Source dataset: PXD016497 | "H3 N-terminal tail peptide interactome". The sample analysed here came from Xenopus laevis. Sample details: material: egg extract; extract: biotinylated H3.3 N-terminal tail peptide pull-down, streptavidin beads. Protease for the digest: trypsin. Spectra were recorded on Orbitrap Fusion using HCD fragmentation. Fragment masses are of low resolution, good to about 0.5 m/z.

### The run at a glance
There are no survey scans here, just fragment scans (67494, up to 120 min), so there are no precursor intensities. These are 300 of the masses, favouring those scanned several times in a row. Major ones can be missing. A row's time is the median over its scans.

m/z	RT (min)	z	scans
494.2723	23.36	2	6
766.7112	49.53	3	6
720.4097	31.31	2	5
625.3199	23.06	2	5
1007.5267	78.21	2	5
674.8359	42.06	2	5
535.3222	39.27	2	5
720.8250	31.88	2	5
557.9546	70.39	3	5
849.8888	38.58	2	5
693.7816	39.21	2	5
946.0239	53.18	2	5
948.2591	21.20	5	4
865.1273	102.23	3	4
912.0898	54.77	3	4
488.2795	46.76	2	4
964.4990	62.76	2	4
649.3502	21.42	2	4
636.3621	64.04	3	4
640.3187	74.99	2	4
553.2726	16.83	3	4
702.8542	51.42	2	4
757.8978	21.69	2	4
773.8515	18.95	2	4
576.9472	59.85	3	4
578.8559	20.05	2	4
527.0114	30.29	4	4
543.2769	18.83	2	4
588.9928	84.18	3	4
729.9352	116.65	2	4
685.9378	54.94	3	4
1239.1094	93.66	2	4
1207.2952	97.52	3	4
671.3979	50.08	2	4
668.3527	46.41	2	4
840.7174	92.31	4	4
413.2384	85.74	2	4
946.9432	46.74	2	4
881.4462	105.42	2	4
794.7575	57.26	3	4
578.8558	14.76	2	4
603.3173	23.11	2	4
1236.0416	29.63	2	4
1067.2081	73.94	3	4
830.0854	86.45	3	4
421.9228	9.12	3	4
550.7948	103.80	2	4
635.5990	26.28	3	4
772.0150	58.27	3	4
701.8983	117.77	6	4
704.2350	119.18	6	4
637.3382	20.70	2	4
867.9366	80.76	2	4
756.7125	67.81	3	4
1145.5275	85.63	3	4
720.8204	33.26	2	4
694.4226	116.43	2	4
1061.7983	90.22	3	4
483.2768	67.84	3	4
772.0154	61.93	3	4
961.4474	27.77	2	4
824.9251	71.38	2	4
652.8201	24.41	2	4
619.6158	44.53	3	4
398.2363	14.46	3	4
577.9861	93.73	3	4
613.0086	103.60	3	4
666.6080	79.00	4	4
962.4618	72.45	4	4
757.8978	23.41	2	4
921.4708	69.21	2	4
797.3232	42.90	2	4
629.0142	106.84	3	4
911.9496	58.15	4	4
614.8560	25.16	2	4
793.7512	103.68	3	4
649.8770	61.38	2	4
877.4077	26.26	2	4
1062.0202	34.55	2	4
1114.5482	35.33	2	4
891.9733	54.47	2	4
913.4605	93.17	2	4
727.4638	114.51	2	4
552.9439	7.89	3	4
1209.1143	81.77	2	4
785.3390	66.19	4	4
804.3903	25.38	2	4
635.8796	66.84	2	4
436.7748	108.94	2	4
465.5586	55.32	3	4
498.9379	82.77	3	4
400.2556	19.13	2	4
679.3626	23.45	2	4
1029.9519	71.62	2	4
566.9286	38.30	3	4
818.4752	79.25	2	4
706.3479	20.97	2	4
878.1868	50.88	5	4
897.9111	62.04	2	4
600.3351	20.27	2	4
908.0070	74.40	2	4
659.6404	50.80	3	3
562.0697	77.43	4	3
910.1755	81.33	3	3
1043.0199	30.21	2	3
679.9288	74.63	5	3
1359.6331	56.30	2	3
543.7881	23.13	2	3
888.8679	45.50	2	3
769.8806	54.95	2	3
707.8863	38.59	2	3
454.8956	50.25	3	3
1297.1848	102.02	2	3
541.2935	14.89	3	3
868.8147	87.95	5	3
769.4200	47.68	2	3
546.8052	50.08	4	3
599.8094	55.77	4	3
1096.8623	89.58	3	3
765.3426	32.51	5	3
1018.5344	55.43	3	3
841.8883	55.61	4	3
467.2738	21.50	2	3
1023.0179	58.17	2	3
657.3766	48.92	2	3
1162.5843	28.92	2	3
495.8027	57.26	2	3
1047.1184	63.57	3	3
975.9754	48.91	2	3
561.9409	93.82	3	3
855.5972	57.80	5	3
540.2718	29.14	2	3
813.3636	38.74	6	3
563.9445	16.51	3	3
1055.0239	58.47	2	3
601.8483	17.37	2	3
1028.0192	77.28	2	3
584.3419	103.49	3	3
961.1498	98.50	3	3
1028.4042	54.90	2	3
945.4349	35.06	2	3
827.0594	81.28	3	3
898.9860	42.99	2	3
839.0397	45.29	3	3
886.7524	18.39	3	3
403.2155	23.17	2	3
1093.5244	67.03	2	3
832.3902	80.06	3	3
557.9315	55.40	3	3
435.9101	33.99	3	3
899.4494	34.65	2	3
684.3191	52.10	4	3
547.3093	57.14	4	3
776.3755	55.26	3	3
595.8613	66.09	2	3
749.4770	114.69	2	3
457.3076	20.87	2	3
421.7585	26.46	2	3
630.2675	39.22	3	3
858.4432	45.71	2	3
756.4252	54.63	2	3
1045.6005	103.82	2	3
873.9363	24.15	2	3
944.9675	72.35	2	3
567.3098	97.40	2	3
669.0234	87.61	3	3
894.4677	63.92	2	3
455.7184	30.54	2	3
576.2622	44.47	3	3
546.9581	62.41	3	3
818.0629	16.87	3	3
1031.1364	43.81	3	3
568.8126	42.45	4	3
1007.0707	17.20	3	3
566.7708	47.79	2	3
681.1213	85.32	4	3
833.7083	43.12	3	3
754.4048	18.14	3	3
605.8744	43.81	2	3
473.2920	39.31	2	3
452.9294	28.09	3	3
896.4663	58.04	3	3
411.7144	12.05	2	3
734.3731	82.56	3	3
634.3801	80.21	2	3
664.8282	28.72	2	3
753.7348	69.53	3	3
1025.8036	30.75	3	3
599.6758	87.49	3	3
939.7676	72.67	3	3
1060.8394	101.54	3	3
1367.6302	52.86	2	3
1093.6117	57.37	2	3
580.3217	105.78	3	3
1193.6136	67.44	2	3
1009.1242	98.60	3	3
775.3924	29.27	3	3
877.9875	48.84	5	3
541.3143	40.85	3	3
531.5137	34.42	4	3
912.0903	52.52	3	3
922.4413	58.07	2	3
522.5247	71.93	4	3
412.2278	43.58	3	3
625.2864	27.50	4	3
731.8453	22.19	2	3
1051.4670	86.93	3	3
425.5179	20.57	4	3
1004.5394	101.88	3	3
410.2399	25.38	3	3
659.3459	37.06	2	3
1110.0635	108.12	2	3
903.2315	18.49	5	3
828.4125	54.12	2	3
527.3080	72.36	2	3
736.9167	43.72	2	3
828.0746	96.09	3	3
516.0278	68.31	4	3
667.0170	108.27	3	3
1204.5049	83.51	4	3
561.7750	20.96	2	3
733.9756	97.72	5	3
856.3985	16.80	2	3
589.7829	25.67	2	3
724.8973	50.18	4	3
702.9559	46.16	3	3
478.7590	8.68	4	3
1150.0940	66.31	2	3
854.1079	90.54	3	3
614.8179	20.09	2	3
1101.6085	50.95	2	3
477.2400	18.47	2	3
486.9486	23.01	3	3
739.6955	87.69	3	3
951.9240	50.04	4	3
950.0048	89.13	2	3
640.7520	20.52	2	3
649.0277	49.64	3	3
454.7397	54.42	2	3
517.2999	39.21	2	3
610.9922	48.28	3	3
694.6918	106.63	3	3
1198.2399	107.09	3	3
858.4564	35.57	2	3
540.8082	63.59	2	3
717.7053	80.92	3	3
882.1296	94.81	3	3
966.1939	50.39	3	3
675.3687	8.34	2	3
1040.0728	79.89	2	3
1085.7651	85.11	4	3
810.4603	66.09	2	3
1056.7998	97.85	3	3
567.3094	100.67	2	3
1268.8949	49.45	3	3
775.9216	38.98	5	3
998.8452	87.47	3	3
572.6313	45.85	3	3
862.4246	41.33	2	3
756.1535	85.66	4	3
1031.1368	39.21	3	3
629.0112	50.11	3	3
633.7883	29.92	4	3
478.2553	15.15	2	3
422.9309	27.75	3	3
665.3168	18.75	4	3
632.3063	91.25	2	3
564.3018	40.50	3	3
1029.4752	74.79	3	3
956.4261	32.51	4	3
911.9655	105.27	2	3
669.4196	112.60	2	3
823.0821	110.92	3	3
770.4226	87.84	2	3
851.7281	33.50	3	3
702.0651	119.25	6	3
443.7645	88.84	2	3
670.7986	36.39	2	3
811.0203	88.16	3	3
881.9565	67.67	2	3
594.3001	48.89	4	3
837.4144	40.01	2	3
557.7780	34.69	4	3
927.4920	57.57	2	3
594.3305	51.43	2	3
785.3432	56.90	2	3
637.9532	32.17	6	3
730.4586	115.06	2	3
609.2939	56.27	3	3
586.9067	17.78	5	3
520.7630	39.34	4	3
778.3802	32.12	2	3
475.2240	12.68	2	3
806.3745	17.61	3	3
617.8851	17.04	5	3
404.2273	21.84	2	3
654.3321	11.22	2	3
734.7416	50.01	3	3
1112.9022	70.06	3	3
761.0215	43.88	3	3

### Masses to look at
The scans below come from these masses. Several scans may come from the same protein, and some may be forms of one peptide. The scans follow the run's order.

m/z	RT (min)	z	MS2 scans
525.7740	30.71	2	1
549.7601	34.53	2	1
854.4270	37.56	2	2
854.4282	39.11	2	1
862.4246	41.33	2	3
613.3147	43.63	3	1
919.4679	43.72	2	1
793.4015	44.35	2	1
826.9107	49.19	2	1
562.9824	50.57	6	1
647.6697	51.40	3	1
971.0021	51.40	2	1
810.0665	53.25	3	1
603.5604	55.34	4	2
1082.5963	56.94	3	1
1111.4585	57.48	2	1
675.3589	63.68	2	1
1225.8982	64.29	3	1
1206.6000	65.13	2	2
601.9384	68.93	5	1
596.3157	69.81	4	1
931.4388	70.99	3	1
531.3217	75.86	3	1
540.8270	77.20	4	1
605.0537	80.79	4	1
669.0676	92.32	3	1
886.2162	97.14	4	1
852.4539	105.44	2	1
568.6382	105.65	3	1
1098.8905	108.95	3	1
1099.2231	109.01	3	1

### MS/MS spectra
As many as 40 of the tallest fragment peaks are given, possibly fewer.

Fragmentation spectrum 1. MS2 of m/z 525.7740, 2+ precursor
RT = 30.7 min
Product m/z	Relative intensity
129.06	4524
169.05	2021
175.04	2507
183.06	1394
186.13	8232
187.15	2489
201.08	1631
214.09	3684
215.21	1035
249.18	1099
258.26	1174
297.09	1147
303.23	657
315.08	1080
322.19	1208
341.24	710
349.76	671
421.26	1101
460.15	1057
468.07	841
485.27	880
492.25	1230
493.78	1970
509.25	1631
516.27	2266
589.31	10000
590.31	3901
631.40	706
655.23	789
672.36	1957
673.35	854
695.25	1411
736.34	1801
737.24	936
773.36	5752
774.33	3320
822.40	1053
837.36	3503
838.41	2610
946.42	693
Identified fragments: y1 +R = 175.04, y2 +F = 322.19, y3 +V = 421.26, y4 +A = 492.25, y5 +P = 589.31, y6 +M[Oxidation] = 736.34, y7 +T = 837.36, b2 +NV = 214.09, b3 +T = 315.08, b3-H2O = 297.09, a2 = 186.13, y5 M+1 = 590.31, y6 M+1 = 737.24
Plausible peptides:
1. NVTM[Oxidation]PAVFR, 0.99
Source protein: Large ribosomal subunit protein uL4A (rpl4-a, P08429)

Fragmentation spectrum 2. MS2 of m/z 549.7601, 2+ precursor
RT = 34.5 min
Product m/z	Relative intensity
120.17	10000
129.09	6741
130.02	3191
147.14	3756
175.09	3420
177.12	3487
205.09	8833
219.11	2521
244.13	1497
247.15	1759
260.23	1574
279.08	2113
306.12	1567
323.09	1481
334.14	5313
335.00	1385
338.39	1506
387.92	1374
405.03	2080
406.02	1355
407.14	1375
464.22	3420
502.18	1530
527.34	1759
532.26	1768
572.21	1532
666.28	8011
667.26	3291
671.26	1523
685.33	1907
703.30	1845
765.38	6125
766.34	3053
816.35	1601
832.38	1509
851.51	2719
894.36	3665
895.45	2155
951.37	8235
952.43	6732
Identified fragments: y1 +K = 147.14, y2 +I = 260.23, y4 +CT = 464.22, y6 +SD = 666.28, y7 +V = 765.38, y8 +E = 894.36, y9 +G = 951.37, b2 +FG = 205.09, b3 +E = 334.14, y1-H2O = 129.09, b5-H2O = 502.18, a2 = 177.12, a3 = 306.12, y6 M+1 = 667.26, y7 M+1 = 766.34, y8 M+1 = 895.45
Plausible peptides:
1. FGEVSDCTIK, 0.99
Source protein: Heterogeneous nuclear ribonucleoprotein A/B (hnrnpab.S, Q6GM69)

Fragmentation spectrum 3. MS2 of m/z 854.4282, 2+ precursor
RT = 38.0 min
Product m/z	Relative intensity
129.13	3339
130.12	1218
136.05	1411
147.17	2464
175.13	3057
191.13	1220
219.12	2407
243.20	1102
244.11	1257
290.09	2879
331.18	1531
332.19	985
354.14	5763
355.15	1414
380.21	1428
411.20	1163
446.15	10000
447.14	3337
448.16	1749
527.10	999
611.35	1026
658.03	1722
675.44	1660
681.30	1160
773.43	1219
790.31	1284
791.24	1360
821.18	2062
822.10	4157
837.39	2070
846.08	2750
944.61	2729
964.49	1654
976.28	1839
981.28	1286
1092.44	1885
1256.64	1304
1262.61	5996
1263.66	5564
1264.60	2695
Identified fragments: y1 +K = 147.17, y7 = 773.43, y11 = 1262.61, b4 = 446.15, b7 +VIY = 821.18, b7²⁺ = 411.20, b12²⁺ = 675.44, b5-H2O = 527.10, a1 = 129.13, Y immonium = 136.05, b4 M+1 = 447.14, y11 M+1 = 1263.66
Plausible peptides:
1. RGPC[Dioxidation]VIYNENNGLVK, 0.35
2. something else, 0.65
Source protein: Large ribosomal subunit protein uL4A (rpl4-a, P08429), if the peptide is right

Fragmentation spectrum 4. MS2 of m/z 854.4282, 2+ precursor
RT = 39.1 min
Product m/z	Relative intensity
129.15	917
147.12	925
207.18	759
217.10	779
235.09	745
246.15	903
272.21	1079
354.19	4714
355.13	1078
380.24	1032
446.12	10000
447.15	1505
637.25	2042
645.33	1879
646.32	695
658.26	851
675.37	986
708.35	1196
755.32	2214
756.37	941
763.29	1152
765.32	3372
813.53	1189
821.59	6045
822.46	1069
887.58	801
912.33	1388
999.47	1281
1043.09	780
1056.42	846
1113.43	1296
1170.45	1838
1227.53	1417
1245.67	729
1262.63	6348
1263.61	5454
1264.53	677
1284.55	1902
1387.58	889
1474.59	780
Identified fragments: y1 +K = 147.12, y2 +V = 246.15, y8 = 887.58, y11 +VIY = 1262.63, b4 = 446.12, b6 +VI = 658.26, b7 +Y = 821.59, b12²⁺ = 675.37, y7-H2O = 755.32, y11-NH3 = 1245.67, a1 or y1-H2O = 129.15, b4 M+1 = 447.15, y7-H2O M+1 = 756.37, b7 M+1 = 822.46, y11 M+1 = 1263.61
Plausible peptides:
1. RGPC[Dioxidation]VIYNENNGLVK, 0.85
2. something else, 0.15
Source protein: Large ribosomal subunit protein uL4A (rpl4-a, P08429)

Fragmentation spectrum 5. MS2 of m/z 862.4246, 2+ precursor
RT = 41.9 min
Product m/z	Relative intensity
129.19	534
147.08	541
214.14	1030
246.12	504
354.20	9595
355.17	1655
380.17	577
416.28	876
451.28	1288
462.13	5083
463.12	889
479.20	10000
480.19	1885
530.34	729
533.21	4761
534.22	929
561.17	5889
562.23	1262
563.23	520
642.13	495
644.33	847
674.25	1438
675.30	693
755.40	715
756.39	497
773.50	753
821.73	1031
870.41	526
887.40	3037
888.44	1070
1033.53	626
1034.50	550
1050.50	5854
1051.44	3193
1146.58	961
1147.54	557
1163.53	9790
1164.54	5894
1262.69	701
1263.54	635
Against scan 4, the neutral mass is about 15.99 Da heavier. Shared peaks include that scan's y1, y2, y8 and y11. Shifted by that mass: that scan's b4 to 462.13, b6 to 674.25.
Identified fragments: y1 +K = 147.08, y2 +V = 246.12, y4 +GL = 416.28, y5 +N = 530.34, y6 +N = 644.33, y7 +E = 773.50, y8 +N = 887.40, y9 +Y = 1050.50, y10 +I = 1163.53, y11 +V = 1262.69, b2 +RG = 214.14, b4 +PC[Trioxidation] = 462.13, b5 +V = 561.17, b6 +I = 674.25, y7-H2O = 755.40, y8-NH3 = 870.41, y9-NH3 = 1033.53, y10-NH3 = 1146.58, a5 = 533.21, b4 M+1 = 463.12, b5 M+1 = 562.23, b6 M+1 = 675.30, y8 M+1 = 888.44, y9 M+1 = 1051.44, y10-NH3 M+1 = 1147.54, y10 M+1 = 1164.54, y11 M+1 = 1263.54
Plausible peptides:
1. RGPC[Trioxidation]VIYNENNGLVK, 0.85
2. something else, 0.15
Source protein: Large ribosomal subunit protein uL4A (rpl4-a, P08429)

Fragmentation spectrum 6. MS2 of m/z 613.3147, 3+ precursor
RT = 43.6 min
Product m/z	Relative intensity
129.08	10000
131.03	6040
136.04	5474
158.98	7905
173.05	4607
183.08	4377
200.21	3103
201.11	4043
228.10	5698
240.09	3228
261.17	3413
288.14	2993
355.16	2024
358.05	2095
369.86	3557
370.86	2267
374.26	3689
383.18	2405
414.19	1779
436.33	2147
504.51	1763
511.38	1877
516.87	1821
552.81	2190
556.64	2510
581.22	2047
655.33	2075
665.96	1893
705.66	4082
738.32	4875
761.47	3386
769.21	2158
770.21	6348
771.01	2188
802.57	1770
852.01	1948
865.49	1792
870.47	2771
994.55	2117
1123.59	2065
Identified fragments: y2 +NK = 261.17, y2²⁺ = 131.03, y3 +L = 374.26, y4 +H = 511.38, y7 +LQL = 865.49, y8 +E = 994.55, y9 +E = 1123.59, y12²⁺ +TGE = 705.66, y13²⁺ +E = 770.21, b2 +IN = 228.10, y1-H2O = 129.08, a2 = 200.21, y11²⁺ or b12-H2O²⁺ = 655.33
Plausible peptides:
1. INAETGEEELQLHLNK, 0.99
Source protein: Serine/threonine-protein phosphatase PGAM5, mitochondrial (pgam5, Q5FWM4)

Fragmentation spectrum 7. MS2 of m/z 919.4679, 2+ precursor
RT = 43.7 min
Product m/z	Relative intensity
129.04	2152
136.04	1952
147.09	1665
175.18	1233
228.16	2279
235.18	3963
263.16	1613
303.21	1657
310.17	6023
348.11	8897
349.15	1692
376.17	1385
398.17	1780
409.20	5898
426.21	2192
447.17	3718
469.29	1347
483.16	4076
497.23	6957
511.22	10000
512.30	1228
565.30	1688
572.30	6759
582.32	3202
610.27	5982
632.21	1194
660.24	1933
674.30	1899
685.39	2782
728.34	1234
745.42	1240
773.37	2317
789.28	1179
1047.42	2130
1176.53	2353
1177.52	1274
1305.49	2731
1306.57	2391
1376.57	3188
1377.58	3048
Identified fragments: y1 +K = 147.09, y4 +HLN = 511.22, b2 +IN = 228.16, y1-H2O = 129.04
Plausible peptides:
1. INAETGEEELQLHLNK, 0.90
Source protein: Serine/threonine-protein phosphatase PGAM5, mitochondrial (pgam5, Q5FWM4)

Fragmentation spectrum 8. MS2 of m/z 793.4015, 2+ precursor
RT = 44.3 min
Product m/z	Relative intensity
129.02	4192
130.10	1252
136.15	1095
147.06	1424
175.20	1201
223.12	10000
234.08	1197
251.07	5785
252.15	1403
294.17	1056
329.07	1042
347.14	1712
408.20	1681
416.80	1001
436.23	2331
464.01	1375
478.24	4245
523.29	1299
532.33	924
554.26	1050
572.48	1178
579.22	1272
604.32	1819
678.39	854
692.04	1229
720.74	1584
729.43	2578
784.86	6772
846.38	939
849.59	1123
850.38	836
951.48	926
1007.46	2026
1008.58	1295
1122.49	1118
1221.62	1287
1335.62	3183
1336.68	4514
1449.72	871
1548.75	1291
Identified fragments: y1 +K = 147.06, y2 +F = 294.17, y3 +N = 408.20, y4 +D = 523.29, y7 +INV = 849.59, y9 +GT = 1007.46, y10 +D = 1122.49, y11 +V = 1221.62, y12 +N = 1335.62, b2 +HI = 251.07, b5 +NVD = 579.22, b10²⁺ = 532.33, y1-H2O = 129.02, y5-H2O = 604.32, b2-NH3 = 234.08, b3-H2O = 347.14, a2 = 223.12, a4 = 436.23, y9 M+1 = 1008.58
Plausible peptides:
1. HINVDGTINVDNFK, 0.99
Source protein: U5 small nuclear ribonucleoprotein 200 kDa helicase (snrnp200.S, A0A1L8GS40)

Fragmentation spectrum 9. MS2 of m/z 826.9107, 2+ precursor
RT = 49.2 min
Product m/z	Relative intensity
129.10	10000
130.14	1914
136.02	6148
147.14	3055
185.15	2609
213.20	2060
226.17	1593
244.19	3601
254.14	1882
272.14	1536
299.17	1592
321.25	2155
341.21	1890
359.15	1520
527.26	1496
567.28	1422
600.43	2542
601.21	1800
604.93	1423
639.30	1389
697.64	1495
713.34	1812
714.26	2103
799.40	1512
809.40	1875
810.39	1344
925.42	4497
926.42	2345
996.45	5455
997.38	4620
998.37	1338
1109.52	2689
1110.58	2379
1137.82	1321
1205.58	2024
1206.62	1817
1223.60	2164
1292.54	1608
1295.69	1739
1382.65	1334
Identified fragments: y1 +K = 147.14, y3 +SS = 321.25, y9 = 925.42, y10 +A = 996.45, y11 +L = 1109.52, y12 +N = 1223.60, b3 +GTL = 272.14, b4 +S = 359.15, y1-H2O = 129.10, y12-H2O = 1205.58, b3-H2O = 254.14, b4-H2O = 341.21, b6-NH3 = 527.26, b7-H2O = 639.30, a3 = 244.19, y9 M+1 = 926.42, y11 M+1 = 1110.58, y12-H2O M+1 = 1206.62
Plausible peptides:
1. GTLSANLASSGELMSSK, 0.99
Source protein: U5 small nuclear ribonucleoprotein 200 kDa helicase (snrnp200.S, A0A1L8GS40)

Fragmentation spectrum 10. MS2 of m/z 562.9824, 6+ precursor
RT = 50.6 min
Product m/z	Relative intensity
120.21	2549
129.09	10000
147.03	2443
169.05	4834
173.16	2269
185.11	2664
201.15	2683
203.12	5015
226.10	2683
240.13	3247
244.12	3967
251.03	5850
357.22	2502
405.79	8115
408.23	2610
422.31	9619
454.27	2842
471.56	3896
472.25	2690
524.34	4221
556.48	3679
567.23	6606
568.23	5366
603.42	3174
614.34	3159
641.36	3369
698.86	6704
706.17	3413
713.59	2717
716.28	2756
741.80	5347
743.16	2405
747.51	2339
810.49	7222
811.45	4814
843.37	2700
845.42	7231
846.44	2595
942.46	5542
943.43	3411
Identified fragments: y1 +K = 147.03, y2 +P = 244.12, y3 +L = 357.22, y5 +EK = 614.34, y6 +V = 713.59, y7 +P = 810.49, y7²⁺ = 405.79, y15³⁺ = 567.23, b6 = 706.17, b7 +H = 843.37, b7²⁺ = 422.31, b8 +V = 942.46, b19³⁺ = 698.86, y1-H2O = 129.09, y2-H2O = 226.10, b2-NH3 = 169.05, b20³⁺ or y13²⁺ = 741.80, F immonium = 120.21, y7 M+1 = 811.45, b8 M+1 = 943.43
Plausible peptides:
1. KGYEEVHVPALKPKPFASDEQLVPVEKLPK, 0.90
Source protein: U5 small nuclear ribonucleoprotein 200 kDa helicase (snrnp200.S, A0A1L8GS40)

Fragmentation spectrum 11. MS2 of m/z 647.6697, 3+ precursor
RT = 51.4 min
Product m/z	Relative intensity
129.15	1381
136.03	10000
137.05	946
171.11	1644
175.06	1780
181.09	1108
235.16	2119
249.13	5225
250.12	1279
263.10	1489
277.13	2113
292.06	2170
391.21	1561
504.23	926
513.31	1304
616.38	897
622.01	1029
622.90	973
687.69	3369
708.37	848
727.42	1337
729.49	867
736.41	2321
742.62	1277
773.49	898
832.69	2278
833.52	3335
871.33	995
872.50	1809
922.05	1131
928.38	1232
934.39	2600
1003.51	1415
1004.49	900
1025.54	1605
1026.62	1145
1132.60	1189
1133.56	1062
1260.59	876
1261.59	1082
Identified fragments: y1 +R = 175.06, y6 = 773.49, y8 +TE = 1003.51, y9 +E = 1132.60, y10 +Q = 1260.59, y11²⁺ +L = 687.69, b2 +YL = 277.13, y10-H2O²⁺ = 622.01, y12-H2O²⁺ = 742.62, a2 = 249.13, Y immonium = 136.03, y8 M+1 = 1004.49, y9 M+1 = 1133.56
Plausible peptides:
1. YLYQLQETEKEDLIR, 0.99
Source protein: U5 small nuclear ribonucleoprotein 200 kDa helicase (snrnp200.S, A0A1L8GS40)

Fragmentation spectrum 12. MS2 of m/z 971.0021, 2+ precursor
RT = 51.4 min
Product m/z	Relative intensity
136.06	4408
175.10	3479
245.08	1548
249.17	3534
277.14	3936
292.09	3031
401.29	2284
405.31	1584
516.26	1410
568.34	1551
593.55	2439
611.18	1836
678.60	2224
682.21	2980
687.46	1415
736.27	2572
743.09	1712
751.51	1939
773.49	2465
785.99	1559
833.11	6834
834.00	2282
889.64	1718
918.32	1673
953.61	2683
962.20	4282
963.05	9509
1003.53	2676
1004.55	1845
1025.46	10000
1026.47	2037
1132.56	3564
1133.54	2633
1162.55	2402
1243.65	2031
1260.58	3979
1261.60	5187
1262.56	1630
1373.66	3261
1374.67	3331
Same neutral mass as scan 11, in a different charge state and at about the same time. Shared peaks include scan 11's b2, y1, y6, y8, y9, y10 and y11²⁺.
Identified fragments: y1 +R = 175.10, y3 +LI = 401.29, y4 +D = 516.26, y6 +KE = 773.49, y8 +TE = 1003.53, y9 +E = 1132.56, y10 +Q = 1260.58, y11 +L = 1373.66, y11²⁺ = 687.46, y12²⁺ +Q = 751.51, y13²⁺ +Y = 833.11, y14²⁺ +L = 889.64, b2 +YL = 277.14, b4 +YQ = 568.34, y10-NH3 = 1243.65, y11-H2O²⁺ = 678.60, a2 = 249.17, parent-H2O²⁺ = 962.20, y8 M+1 = 1004.55, y9 M+1 = 1133.54, y11 M+1 = 1374.67
Plausible peptides:
1. YLYQLQETEKEDLIR, 0.99
Source protein: U5 small nuclear ribonucleoprotein 200 kDa helicase (snrnp200.S, A0A1L8GS40)

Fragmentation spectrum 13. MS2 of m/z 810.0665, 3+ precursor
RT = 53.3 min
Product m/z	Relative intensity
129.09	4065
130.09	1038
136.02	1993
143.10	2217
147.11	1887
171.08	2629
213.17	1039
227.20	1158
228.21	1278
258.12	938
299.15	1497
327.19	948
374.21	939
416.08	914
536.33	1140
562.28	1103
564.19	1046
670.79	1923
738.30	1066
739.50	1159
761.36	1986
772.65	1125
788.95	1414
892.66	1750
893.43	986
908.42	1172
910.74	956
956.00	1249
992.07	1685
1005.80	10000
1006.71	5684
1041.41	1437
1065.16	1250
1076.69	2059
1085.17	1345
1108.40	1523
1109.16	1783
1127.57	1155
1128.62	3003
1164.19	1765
Identified fragments: y1 +K = 147.11, y6 = 564.19, y9 +SEK = 908.42, y10²⁺ +Y = 536.33, y18²⁺ = 956.00, y20²⁺ +M[Oxidation]A = 1065.16, y21²⁺ +S = 1108.40, y21³⁺ = 739.50, y22³⁺ +V = 772.65, b2 +[Acetyl]-AV = 213.17, y1-H2O = 129.09, b10-NH3 = 1041.41, b14²⁺ or b22³⁺ = 761.36, Y immonium = 136.02
Plausible peptides:
1. [Acetyl]-AVSM[Oxidation]ACARPLISVYSEKGESSGK, 0.90
Source protein: Large ribosomal subunit protein uL4A (rpl4-a, P08429)

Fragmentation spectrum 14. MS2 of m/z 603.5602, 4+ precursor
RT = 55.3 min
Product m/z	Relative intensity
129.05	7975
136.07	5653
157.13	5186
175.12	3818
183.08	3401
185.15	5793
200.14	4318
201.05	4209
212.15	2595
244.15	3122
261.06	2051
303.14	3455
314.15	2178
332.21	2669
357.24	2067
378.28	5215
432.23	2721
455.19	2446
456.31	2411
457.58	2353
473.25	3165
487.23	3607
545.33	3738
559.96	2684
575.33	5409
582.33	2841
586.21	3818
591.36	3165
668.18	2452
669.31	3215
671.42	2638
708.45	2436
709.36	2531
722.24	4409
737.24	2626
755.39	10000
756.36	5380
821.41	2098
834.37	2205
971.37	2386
Identified fragments: y1 +R = 175.12, y2 +Q = 303.14, y3 +E = 432.23, y4 +L = 545.33, y6 +PL = 755.39, y6²⁺ = 378.28, y12²⁺ = 722.24, y14²⁺ +SH = 834.37, b2 +SP = 185.15, b5 +NLY = 575.33, b11-H2O²⁺ = 591.36, a2 or y1-H2O = 157.13, Y immonium = 136.07, y6 M+1 = 756.36
Plausible peptides:
1. SPNLYGISHDDLKTDPLLEQR, 0.99
Source protein: U5 small nuclear ribonucleoprotein 200 kDa helicase (snrnp200.S, A0A1L8GS40)

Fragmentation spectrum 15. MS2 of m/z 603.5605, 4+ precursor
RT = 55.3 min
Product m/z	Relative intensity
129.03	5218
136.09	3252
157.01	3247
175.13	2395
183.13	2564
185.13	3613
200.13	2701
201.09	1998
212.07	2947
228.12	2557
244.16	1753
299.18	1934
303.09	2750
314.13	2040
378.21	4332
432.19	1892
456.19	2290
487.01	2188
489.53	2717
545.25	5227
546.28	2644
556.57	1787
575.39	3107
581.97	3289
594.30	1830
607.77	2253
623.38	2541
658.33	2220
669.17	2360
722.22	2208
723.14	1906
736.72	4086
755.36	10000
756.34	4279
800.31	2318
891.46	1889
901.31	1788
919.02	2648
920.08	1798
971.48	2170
Same precursor as scan 14 and at about the same time. Recurring here: scan 14's b5, y1, y2, y3, y4, y6, y6²⁺ and y12²⁺.
Identified fragments: y1 +R = 175.13, y2 +Q = 303.09, y3 +E = 432.19, y4 +L = 545.25, y5 +L = 658.33, y6 +P = 755.36, y6²⁺ = 378.21, y8 +TD = 971.48, y12²⁺ = 722.22, y14³⁺ +SH = 556.57, y15³⁺ +I = 594.30, y16²⁺ +G = 919.02, b2 +SP = 185.13, b3 +N = 299.18, b5 +LY = 575.39, a2 or y1-H2O = 157.01, Y immonium = 136.09, y6 M+1 = 756.34
Plausible peptides:
1. SPNLYGISHDDLKTDPLLEQR, 0.99
Source protein: U5 small nuclear ribonucleoprotein 200 kDa helicase (snrnp200.S, A0A1L8GS40)

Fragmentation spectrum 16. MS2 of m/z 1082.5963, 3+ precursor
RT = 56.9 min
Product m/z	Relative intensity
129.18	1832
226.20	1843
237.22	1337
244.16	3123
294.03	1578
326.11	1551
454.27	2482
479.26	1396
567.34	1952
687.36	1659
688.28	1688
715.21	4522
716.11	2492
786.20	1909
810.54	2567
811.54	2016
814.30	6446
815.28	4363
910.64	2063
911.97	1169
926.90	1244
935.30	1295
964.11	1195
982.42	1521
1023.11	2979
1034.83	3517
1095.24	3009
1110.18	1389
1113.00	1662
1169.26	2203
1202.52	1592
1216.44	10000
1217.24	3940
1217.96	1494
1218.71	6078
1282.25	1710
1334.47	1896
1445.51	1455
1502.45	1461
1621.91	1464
Identified fragments: y2 +PK = 244.16, y7 = 810.54, y15³⁺ = 567.34, y22²⁺ = 1216.44, y24²⁺ +HV = 1334.47, b4 = 479.26, b6 +VH = 715.21, b7 +V = 814.30, b9 +PA = 982.42, b10 +L = 1095.24, b22²⁺ = 1217.96, y1-H2O = 129.18, y2-H2O = 226.20, a6 = 687.36, b6 M+1 = 716.11, b7 M+1 = 815.28
Plausible peptides:
1. GYEEVHVPALKPKPFASDEQLVPVEKLPK at M+1, 0.90
Source protein: U5 small nuclear ribonucleoprotein 200 kDa helicase (snrnp200.S, A0A1L8GS40)

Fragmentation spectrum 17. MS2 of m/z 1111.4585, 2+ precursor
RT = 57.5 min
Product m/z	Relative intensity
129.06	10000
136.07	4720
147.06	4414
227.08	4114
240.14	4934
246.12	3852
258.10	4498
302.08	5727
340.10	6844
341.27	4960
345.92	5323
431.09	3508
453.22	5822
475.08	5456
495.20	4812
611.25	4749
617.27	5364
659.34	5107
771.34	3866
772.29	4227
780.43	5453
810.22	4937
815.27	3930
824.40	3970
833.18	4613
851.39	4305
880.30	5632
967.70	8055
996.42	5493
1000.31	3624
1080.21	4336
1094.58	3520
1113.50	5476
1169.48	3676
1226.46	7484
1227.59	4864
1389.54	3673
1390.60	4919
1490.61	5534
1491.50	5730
Identified fragments: y1 +K = 147.06, y2 +V = 246.12, y5 +AMY = 611.25, y8 +GPD = 880.30, y11 +GCE = 1169.48, y12 +G = 1226.46, y13 +Y = 1389.54, y14 +T = 1490.61, y18²⁺ = 967.70, b3 +[Acetyl]-MDG = 345.92, b4 +E = 475.08, b7 +EKT = 833.18, b8 +Y = 996.42, y1-H2O = 129.06, b7-H2O = 815.27, Y immonium = 136.07, y12 M+1 = 1227.59, y14 M+1 = 1491.50
Plausible peptides:
1. [Acetyl]-MDGEEKTYGGCEGPDAMYVK, 0.99
Source protein: Elongin-C (eloc.L, Q6PHW7)

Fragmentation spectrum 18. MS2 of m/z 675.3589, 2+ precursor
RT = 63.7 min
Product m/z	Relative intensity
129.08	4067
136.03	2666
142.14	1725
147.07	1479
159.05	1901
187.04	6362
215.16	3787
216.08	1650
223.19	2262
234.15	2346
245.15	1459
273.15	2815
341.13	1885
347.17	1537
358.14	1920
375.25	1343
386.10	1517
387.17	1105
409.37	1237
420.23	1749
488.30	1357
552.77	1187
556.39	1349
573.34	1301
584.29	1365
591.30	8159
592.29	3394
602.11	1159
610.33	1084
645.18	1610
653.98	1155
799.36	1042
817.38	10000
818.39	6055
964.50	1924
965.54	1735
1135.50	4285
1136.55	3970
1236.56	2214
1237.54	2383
Identified fragments: y1 +K = 147.07, y2 +S = 234.15, y3 +L = 347.17, y5 +PF = 591.30, y7 +PE = 817.38, y7²⁺ = 409.37, y8 +F = 964.50, y10 +GN = 1135.50, y11 +T = 1236.56, b2 +IT = 215.16, b4 +GN = 386.10, y1-H2O = 129.08, y5-H2O = 573.34, y7-H2O = 799.36, a2 = 187.04, a4 = 358.14, y5 M+1 = 592.29, y7 M+1 = 818.39
Plausible peptides:
1. ITGNFPEPFLSK, 0.99
Source protein: Adenosine deaminase domain-containing protein 1 (adad1, Q32NG0)

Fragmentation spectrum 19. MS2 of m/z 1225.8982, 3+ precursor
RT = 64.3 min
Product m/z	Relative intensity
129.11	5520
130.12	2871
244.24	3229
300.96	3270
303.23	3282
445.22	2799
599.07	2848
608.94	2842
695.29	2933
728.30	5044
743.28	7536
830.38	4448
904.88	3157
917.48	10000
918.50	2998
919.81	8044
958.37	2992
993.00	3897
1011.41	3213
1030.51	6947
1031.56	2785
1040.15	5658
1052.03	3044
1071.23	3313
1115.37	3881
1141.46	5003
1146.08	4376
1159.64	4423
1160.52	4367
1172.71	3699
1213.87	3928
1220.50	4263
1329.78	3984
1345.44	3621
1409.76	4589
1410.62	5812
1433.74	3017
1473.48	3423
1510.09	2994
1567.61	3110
Identified fragments: y3 +GVK = 303.23, y7 = 743.28, y8 +S = 830.38, y9 +S = 917.48, y10 +I = 1030.51, y11 +E = 1159.64, y13 +VA = 1329.78, y23²⁺ = 1146.08, y28²⁺ = 1409.76, y30²⁺ +AE = 1510.09, y31²⁺ +D = 1567.61, b2 +GA = 129.11, b9 = 728.30, b12-H2O = 1011.41, y9 M+1 = 918.50, y10 M+1 = 1031.56
Plausible peptides:
1. GAGGGQNDAEGDQINASKGEEEAGCVAEISSPLTEGVK at M+1, 0.90
Source protein: Heterogeneous nuclear ribonucleoprotein A/B (hnrnpab.S, Q6GM69)

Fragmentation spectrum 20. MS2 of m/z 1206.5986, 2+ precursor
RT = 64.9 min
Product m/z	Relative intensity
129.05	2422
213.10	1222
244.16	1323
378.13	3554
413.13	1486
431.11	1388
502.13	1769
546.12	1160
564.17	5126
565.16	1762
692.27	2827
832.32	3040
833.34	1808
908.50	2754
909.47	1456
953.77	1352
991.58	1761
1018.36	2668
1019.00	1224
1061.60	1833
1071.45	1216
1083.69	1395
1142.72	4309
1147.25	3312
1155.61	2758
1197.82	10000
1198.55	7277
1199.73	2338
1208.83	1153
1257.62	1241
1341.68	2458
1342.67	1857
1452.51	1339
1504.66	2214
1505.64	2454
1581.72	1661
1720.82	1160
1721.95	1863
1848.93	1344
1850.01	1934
Against scan 13, this peptide measures about 16.00 Da lighter. The peaks in common include scan 13's b2, y6 and y9.
Identified fragments: y4 = 378.13, y6 +GE = 564.17, y7 +K = 692.27, y9 +SE = 908.50, y10 +Y = 1071.45, y12 +SV = 1257.62, y19²⁺ = 991.58, b2 +[Acetyl]-AV = 213.10, b4 +SM = 431.11, b5 +A = 502.13, b8 +CAR = 832.32, b11 +PLI = 1155.61, b13 +SV = 1341.68, b14 +Y = 1504.66, b16 +SE = 1720.82, b17 +K = 1848.93, b20²⁺ +GES = 1061.60, y1-H2O = 129.05, y6-H2O = 546.12, b4-H2O = 413.13, parent-H2O²⁺ = 1197.82, parent-NH3²⁺ = 1198.55, y6 M+1 = 565.16, b8 M+1 = 833.34, y9 M+1 = 909.47, b13 M+1 = 1342.67, b14 M+1 = 1505.64
Plausible peptides:
1. [Acetyl]-AVSMACARPLISVYSEKGESSGK, 0.99
Source protein: Large ribosomal subunit protein uL4A (rpl4-a, P08429)

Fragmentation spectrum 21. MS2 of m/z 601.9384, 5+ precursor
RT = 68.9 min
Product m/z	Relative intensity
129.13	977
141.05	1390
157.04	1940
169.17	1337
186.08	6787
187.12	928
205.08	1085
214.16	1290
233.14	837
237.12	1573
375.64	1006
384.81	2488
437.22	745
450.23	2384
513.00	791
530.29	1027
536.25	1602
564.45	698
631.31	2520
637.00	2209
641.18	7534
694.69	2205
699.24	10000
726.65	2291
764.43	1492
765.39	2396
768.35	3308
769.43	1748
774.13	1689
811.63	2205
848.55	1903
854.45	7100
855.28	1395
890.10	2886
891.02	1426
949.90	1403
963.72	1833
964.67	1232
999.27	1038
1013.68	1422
Identified fragments: y4 = 530.29, y5 +T = 631.31, y6 +H = 768.35, y6²⁺ = 384.81, y19³⁺ = 765.39, y22³⁺ +PAV = 854.45, b2 +NV = 214.16, b16²⁺ = 890.10, y1-H2O = 129.13, y14-H2O³⁺ = 564.45, a2 = 186.08, y6 M+1 = 769.43
Plausible peptides:
1. NVTMPAVFRAPIRPDIVNFVHTNLRK, 0.90
Source protein: Large ribosomal subunit protein uL4A (rpl4-a, P08429)

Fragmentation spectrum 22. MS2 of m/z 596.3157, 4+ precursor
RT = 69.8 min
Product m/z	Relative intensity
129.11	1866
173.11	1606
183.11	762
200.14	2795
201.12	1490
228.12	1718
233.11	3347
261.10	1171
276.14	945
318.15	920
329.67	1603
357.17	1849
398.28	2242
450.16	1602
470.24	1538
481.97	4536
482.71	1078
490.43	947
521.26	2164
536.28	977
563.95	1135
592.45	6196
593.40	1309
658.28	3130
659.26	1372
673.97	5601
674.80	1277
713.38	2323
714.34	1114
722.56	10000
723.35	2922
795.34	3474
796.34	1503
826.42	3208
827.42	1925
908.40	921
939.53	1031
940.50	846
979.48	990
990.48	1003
Identified fragments: y4 = 450.16, y5 +A = 521.26, y5²⁺ = 261.10, y6 +H = 658.28, y6²⁺ = 329.67, y7 +H = 795.34, y7²⁺ = 398.28, y8 +I = 908.40, y9 +A = 979.48, y9²⁺ = 490.43, y10²⁺ +F = 563.95, y11²⁺ +G = 592.45, y12²⁺ +Y = 673.97, y13²⁺ +P = 722.56, y13³⁺ = 481.97, b2 +NL = 228.12, b3 +E = 357.17, b4 +L = 470.24, b6 +KD = 713.38, b7 +L = 826.42, b8 +L = 939.53, a2 = 200.14, y6 M+1 = 659.26, b6 M+1 = 714.34, y7 M+1 = 796.34, b7 M+1 = 827.42
Plausible peptides:
1. NLELKDLLPYGFAIHHAGMSR, 0.99
Source protein: U5 small nuclear ribonucleoprotein 200 kDa helicase (snrnp200.S, A0A1L8GS40)

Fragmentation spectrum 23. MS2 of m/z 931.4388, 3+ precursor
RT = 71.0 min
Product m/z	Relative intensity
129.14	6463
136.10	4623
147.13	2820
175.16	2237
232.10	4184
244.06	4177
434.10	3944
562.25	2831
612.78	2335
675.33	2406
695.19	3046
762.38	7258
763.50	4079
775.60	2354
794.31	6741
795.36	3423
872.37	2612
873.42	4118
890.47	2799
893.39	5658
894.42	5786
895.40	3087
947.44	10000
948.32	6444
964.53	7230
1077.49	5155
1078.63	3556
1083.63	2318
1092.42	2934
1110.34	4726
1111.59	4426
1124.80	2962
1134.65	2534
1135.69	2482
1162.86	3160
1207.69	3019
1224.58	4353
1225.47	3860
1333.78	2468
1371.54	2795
Identified fragments: y1 +R = 175.16, y2 +G = 232.10, y4 +SD = 434.10, y5 +Q = 562.25, y6 +L = 675.33, y7 +S = 762.38, y8 +Q = 890.47, y9 +G = 947.44, y10 +Y = 1110.34, y11 +N = 1224.58, y11²⁺ = 612.78, y12 +F = 1371.54, b6 = 695.19, b7 +V = 794.31, b8 +V = 893.39, b9 +A = 964.53, b10 +I = 1077.49, b11 +G = 1134.65, y8-H2O = 872.37, y10-H2O = 1092.42, Y immonium = 136.10, y7 M+1 = 763.50, b7 M+1 = 795.36, y9 M+1 = 948.32, b10 M+1 = 1078.63, y11 M+1 = 1225.47
Plausible peptides:
1. GGQHWEVVAIGTGEFNYGQSLQSDGR, 0.99
Source protein: Adenosine deaminase domain-containing protein 1 (adad1, Q32NG0)

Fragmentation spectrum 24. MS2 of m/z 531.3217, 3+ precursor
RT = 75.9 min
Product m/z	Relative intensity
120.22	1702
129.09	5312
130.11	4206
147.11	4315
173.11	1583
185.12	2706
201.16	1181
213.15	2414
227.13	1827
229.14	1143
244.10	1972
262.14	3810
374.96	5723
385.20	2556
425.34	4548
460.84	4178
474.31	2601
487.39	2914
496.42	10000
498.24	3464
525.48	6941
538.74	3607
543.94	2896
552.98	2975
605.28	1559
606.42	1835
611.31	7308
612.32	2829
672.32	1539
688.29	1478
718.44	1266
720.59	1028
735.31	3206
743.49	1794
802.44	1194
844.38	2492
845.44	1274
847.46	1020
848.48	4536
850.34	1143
Identified fragments: y1 +K = 147.11, y2 +D = 262.14, y6 = 672.32, y7 +A = 743.49, y8 +T = 844.38, y13²⁺ = 718.44, b3 +RLD = 385.20, b4 +L = 498.24, b5 +I = 611.31, b7²⁺ +HT = 425.34, b8²⁺ +A = 460.84, b9²⁺ +A = 496.42, b10²⁺ +L = 552.98, y2-H2O = 244.10, b9-H2O²⁺ = 487.39, b10-H2O²⁺ = 543.94, a1 or y1-H2O = 129.09, y3 or b6²⁺ = 374.96, parent-H2O³⁺ = 525.48, b5 M+1 = 612.32, y8 M+1 = 845.44
Plausible peptides:
1. RLDLIHTAALLLDK, 0.99
Source protein: U5 small nuclear ribonucleoprotein 200 kDa helicase (snrnp200.S, A0A1L8GS40)

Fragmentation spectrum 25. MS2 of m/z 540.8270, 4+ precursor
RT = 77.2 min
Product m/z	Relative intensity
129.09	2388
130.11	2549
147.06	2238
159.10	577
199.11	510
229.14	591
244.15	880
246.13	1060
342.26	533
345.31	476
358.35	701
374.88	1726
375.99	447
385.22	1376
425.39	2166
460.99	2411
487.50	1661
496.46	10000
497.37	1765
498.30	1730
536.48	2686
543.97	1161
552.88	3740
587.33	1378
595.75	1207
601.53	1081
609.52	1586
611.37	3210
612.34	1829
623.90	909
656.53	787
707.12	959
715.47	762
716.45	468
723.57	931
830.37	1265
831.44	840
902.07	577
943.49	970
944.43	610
Against scan 24, the neutral mass is about 568.34 Da heavier. Shared peaks include scan 24's b3, b5, b7²⁺, b8²⁺, b9²⁺, b10²⁺ and y1. Moved by the same mass: that scan's y2 to 830.37 (y7 here).
Identified fragments: y1 +K = 147.06, y2 +V = 246.13, y5 +NNL = 587.33, y6 +K = 715.47, y6²⁺ = 358.35, y7 +D = 830.37, y8 +L = 943.49, y12²⁺ = 656.53, y13²⁺ +T = 707.12, b3 +RLD = 385.22, b5 +LI = 611.37, b6²⁺ +H = 374.88, b7²⁺ +T = 425.39, b8²⁺ +A = 460.99, b9²⁺ +A = 496.46, b10²⁺ +L = 552.88, b11²⁺ +L = 609.52, b13²⁺ +LD = 723.57, b16³⁺ +KNN = 601.53, y1-NH3 = 130.11, y2-NH3 = 229.14, y3-NH3 = 342.26, b9-H2O²⁺ = 487.50, b10-H2O²⁺ = 543.97, a1 or y1-H2O = 129.09, parent-H2O⁴⁺ = 536.48, y8 M+1 = 944.43
Plausible peptides:
1. RLDLIHTAALLLDKNNLVK, 0.99
Source protein: U5 small nuclear ribonucleoprotein 200 kDa helicase (snrnp200.S, A0A1L8GS40)

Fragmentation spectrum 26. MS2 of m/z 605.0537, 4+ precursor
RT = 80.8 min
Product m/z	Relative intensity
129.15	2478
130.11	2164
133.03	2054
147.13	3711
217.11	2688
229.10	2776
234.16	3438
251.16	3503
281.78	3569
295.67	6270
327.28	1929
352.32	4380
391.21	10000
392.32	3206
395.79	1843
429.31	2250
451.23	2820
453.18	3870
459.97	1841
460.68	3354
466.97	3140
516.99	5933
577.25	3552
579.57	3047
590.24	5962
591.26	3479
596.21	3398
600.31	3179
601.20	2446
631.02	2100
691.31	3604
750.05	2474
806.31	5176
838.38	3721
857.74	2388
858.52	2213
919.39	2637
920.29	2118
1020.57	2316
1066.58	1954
Identified fragments: y1 +K = 147.13, y2 +S = 234.16, y9 = 1020.57, y10²⁺ +H = 579.57, y15²⁺ = 857.74, b2 +HL = 251.16, b4 +SD = 453.18, b5 +H = 590.24, b5²⁺ = 295.67, b6²⁺ +L = 352.32, b7²⁺ +S = 395.79, b9²⁺ +EL = 516.99, b11²⁺ +VE = 631.02, y1-H2O = 129.15, y2-NH3 = 217.11, b8-H2O²⁺ or y8-H2O²⁺ = 451.23, y13²⁺ or b13²⁺ = 750.05, y7 or b14²⁺ = 806.31, b8 or y8 = 919.39
Plausible peptides:
1. HLSDHLSELVEHTLSDLEQSK, 0.98
Source protein: a variant or close relative of U5 small nuclear ribonucleoprotein 200 kDa helicase (snrnp200.S, A0A1L8GS40)

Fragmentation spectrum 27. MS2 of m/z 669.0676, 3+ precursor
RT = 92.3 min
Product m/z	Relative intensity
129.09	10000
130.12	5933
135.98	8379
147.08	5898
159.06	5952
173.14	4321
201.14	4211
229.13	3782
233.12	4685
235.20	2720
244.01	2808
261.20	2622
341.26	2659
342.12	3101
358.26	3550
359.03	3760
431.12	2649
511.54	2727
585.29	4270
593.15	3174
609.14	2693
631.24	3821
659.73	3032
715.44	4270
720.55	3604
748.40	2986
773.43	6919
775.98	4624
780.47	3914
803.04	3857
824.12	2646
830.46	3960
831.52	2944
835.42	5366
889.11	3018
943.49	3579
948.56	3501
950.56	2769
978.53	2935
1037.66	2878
Identified fragments: y1 +K = 147.08, y6 = 715.44, y6²⁺ = 358.26, y7 +D = 830.46, y8 +L = 943.49, y10²⁺ +LL = 585.29, y17³⁺ = 631.24, b2 +LD = 229.13, b3 +L = 342.12, b8 = 835.42, b9 +L = 948.56, y1-H2O = 129.09, y3-H2O = 341.26, a2 = 201.14, b14³⁺ or y14-H2O³⁺ = 511.54
Plausible peptides:
1. LDLIHTAALLLDKNNLVK at M+1, 0.99
Source protein: U5 small nuclear ribonucleoprotein 200 kDa helicase (snrnp200.S, A0A1L8GS40)

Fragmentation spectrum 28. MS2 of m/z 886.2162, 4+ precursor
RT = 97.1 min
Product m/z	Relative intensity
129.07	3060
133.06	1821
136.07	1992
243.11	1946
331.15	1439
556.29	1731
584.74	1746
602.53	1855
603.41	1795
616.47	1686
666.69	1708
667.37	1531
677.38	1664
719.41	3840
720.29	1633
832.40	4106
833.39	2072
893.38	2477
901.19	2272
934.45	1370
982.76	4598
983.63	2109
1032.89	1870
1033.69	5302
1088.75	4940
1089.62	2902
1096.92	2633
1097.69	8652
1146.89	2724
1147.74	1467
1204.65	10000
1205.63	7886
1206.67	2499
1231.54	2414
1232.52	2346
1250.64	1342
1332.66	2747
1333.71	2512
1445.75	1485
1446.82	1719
Identified fragments: y5 = 677.38, y7 +SE = 893.38, y10 +PTL = 1204.65, y11 +K = 1332.66, y12 +L = 1445.75, y15²⁺ +NQL = 901.19, y16²⁺ +Y = 982.76, y17²⁺ +T = 1032.89, y19²⁺ +VQ = 1146.89, b5 = 556.29, b6 +Y = 719.41, b7 +I = 832.40, b11-H2O = 1231.54, y18²⁺ or b19-NH3²⁺ = 1096.92, Y immonium = 136.07, b6 M+1 = 720.29, b7 M+1 = 833.39, y10 M+1 = 1205.63, b11-H2O M+1 = 1232.52, y11 M+1 = 1333.71
Plausible peptides:
1. IASHFYITNDSVQTYNQLLKPTLSEIELFR at M+1, 0.85
2. something else, 0.15
Source protein: U5 small nuclear ribonucleoprotein 200 kDa helicase (snrnp200.S, A0A1L8GS40)

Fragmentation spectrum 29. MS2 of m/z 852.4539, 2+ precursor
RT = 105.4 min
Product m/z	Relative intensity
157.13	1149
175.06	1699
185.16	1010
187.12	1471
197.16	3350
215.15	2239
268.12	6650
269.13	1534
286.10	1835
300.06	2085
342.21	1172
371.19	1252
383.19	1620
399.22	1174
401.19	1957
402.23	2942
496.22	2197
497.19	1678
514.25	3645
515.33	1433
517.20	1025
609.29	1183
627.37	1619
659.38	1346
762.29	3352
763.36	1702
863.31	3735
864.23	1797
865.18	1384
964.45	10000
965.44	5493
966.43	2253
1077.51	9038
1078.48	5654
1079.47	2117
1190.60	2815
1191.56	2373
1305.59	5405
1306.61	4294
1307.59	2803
Identified fragments: y1 +R = 175.06, y3 +VQ = 402.23, y4 +D = 517.20, y6 +AA = 659.38, y7 +C = 762.29, y8 +T = 863.31, y9 +T = 964.45, y10 +L = 1077.51, y11 +I = 1190.60, y12 +D = 1305.59, b2 +LT = 215.15, b3 +A = 286.10, b4 +I = 399.22, b5 +D = 514.25, b6 +I = 627.37, y1-H2O = 157.13, b2-H2O = 197.16, b3-H2O = 268.12, b5-H2O = 496.22, b6-H2O = 609.29, a2 = 187.12, a4 = 371.19, b5 M+1 = 515.33, y7 M+1 = 763.36, y8 M+1 = 864.23, y9 M+1 = 965.44, y10 M+1 = 1078.48, y11 M+1 = 1191.56, y12 M+1 = 1306.61
Plausible peptides:
1. LTAIDILTTCAADVQR, 0.99
Source protein: U5 small nuclear ribonucleoprotein 200 kDa helicase (snrnp200.S, A0A1L8GS40)

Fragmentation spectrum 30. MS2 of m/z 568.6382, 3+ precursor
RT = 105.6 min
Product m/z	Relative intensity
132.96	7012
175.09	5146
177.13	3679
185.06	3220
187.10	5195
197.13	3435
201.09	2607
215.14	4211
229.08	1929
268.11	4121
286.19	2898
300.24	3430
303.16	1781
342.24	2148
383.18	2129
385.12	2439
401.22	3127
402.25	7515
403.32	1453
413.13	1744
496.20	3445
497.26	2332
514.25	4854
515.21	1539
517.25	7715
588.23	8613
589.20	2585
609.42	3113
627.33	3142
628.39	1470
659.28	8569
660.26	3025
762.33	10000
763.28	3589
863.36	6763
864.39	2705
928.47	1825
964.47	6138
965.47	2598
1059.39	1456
Same neutral mass as scan 29, in a different charge state and at about the same time. Recurring here: scan 29's b6, y1, y3, y4, y6, y7, y8 and y9.
Identified fragments: y1 +R = 175.09, y2 +Q = 303.16, y3 +V = 402.25, y4 +D = 517.25, y5 +A = 588.23, y6 +A = 659.28, y7 +C = 762.33, y8 +T = 863.36, y9 +T = 964.47, b2 +LT = 215.14, b3 +A = 286.19, b5 +ID = 514.25, b6 +I = 627.33, y3-NH3 = 385.12, b2-H2O = 197.13, b3-H2O = 268.11, a2 = 187.10, y3 M+1 = 403.32, b5 M+1 = 515.21, y5 M+1 = 589.20, b6 M+1 = 628.39, y6 M+1 = 660.26, y7 M+1 = 763.28, y8 M+1 = 864.39, y9 M+1 = 965.47
Plausible peptides:
1. LTAIDILTTCAADVQR, 0.99
Source protein: U5 small nuclear ribonucleoprotein 200 kDa helicase (snrnp200.S, A0A1L8GS40)

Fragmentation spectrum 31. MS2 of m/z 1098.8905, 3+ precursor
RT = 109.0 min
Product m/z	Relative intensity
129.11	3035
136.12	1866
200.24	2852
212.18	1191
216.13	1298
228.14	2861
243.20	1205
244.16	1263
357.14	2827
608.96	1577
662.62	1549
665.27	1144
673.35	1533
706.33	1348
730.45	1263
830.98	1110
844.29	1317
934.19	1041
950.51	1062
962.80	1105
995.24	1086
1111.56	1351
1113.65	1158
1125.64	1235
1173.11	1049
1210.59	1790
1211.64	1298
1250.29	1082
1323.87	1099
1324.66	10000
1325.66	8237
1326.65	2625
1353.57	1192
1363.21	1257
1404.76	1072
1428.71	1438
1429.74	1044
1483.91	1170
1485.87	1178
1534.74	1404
Identified fragments: y6 = 706.33, y8 +ED = 950.51, y9 +Y = 1113.65, y11 +PN = 1324.66, y17²⁺ = 934.19, y24²⁺ = 1353.57, y27²⁺ +EMT = 1534.74, b2 +NI = 228.14, b3 +E = 357.14, b10²⁺ = 608.96, b11²⁺ +L = 665.27, b12 +V = 1428.71, b13 +G = 1485.87, b21²⁺ = 1173.11, y10-NH3 = 1210.59, a2 = 200.24, Y immonium = 136.12, y10-NH3 M+1 = 1211.64, y11 M+1 = 1325.66, b12 M+1 = 1429.74
Plausible peptides:
1. NIEMTQEDVRLVGLSATLPNYEDVATFLR, 0.90
Source protein: U5 small nuclear ribonucleoprotein 200 kDa helicase (snrnp200.S, A0A1L8GS40)

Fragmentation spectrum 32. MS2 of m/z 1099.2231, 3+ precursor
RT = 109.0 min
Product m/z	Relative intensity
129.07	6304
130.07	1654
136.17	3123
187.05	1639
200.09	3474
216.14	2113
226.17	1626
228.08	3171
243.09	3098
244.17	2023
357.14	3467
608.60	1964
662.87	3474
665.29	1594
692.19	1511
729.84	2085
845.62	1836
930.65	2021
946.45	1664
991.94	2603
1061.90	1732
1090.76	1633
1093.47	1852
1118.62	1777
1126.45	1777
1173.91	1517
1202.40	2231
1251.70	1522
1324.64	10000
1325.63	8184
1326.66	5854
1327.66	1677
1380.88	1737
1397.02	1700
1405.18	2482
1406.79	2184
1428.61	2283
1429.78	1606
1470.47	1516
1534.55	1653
Identified fragments: y20²⁺ = 1118.62, y25²⁺ = 1405.18, y26²⁺ +M = 1470.47, y27²⁺ +E = 1534.55, b2 +NI = 228.08, b3 +E = 357.14, b10²⁺ = 608.60, b11²⁺ +L = 665.29, b12 +V = 1428.61, b21²⁺ = 1173.91, b25²⁺ = 1380.88, a2 = 200.09, parent-H2O³⁺ = 1093.47, Y immonium = 136.17, b12 M+1 = 1429.78
Plausible peptides:
1. NIEMTQEDVRLVGLSATLPN[Deamidated]YEDVATFLR, 0.35
2. NIEMTQ[Deamidated]EDVRLVGLSATLPNYEDVATFLR, 0.10
3. something else, 0.55
The fragments leave the site open.
Source protein: U5 small nuclear ribonucleoprotein 200 kDa helicase (snrnp200.S, A0A1L8GS40), if the peptide is right

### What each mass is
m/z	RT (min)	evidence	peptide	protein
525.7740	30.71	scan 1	NVTM[Oxidation]PAVFR	rpl4-a
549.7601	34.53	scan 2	FGEVSDCTIK	hnrnpab.S
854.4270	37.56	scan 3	RGPC[Dioxidation]VIYNENNGLVK (only a guess)	rpl4-a, if the peptide is right
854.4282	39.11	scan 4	RGPC[Dioxidation]VIYNENNGLVK	rpl4-a
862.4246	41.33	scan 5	RGPC[Trioxidation]VIYNENNGLVK	rpl4-a
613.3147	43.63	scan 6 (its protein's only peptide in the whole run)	INAETGEEELQLHLNK	pgam5 (rests on one peptide)
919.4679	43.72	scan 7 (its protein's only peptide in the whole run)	INAETGEEELQLHLNK	pgam5 (rests on one peptide)
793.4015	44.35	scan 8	HINVDGTINVDNFK	snrnp200.S
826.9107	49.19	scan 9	GTLSANLASSGELMSSK	snrnp200.S
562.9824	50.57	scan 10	KGYEEVHVPALKPKPFASDEQLVPVEKLPK	snrnp200.S
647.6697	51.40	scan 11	YLYQLQETEKEDLIR	snrnp200.S
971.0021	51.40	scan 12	YLYQLQETEKEDLIR	snrnp200.S
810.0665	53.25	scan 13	[Acetyl]-AVSM[Oxidation]ACARPLISVYSEKGESSGK	rpl4-a
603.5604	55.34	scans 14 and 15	SPNLYGISHDDLKTDPLLEQR	snrnp200.S
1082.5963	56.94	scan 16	GYEEVHVPALKPKPFASDEQLVPVEKLPK at M+1	snrnp200.S
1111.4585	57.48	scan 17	[Acetyl]-MDGEEKTYGGCEGPDAMYVK	eloc.L
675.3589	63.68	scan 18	ITGNFPEPFLSK	adad1
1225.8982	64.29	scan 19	GAGGGQNDAEGDQINASKGEEEAGCVAEISSPLTEGVK at M+1	hnrnpab.S
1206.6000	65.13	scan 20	[Acetyl]-AVSMACARPLISVYSEKGESSGK	rpl4-a
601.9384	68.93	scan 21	NVTMPAVFRAPIRPDIVNFVHTNLRK	rpl4-a
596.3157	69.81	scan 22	NLELKDLLPYGFAIHHAGMSR	snrnp200.S
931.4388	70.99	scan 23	GGQHWEVVAIGTGEFNYGQSLQSDGR	adad1
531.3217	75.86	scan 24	RLDLIHTAALLLDK	snrnp200.S
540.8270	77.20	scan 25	RLDLIHTAALLLDKNNLVK	snrnp200.S
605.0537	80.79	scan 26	HLSDHLSELVEHTLSDLEQSK	a variant or close relative of snrnp200.S
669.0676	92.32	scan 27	LDLIHTAALLLDKNNLVK at M+1	snrnp200.S
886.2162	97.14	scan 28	IASHFYITNDSVQTYNQLLKPTLSEIELFR at M+1	snrnp200.S
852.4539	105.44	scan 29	LTAIDILTTCAADVQR	snrnp200.S
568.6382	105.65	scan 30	LTAIDILTTCAADVQR	snrnp200.S
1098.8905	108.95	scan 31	NIEMTQEDVRLVGLSATLPNYEDVATFLR	snrnp200.S
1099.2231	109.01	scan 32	NIEMTQEDVRLVGLSATLPN[Deamidated]YEDVATFLR (only a guess)	snrnp200.S, if the peptide is right

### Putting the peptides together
- Scans 1, 4, 5, 13, 20 and 21: 4 peptides of Large ribosomal subunit protein uL4A (rpl4-a, P08429). These scans cover residues 2-50 and 209-223 of its 396 residues. Scan 3 may belong here too.
- Scans 2 and 19: 2 peptides of Heterogeneous nuclear ribonucleoprotein A/B (hnrnpab.S, Q6GM69). These scans cover residues 29-66 and 88-97 of its 326 residues.
- Scans 8, 9, 10, 11, 12, 14, 15, 16, 22, 24, 25, 26, 27, 28, 29, 30 and 31: 14 peptides of U5 small nuclear ribonucleoprotein 200 kDa helicase (snrnp200.S, A0A1L8GS40) or of its close relatives. Scan 32 may belong here too.
- Scans 18 and 23: 2 peptides of Adenosine deaminase domain-containing protein 1 (adad1, Q32NG0). These scans cover residues 58-69 and 250-275 of its 586 residues.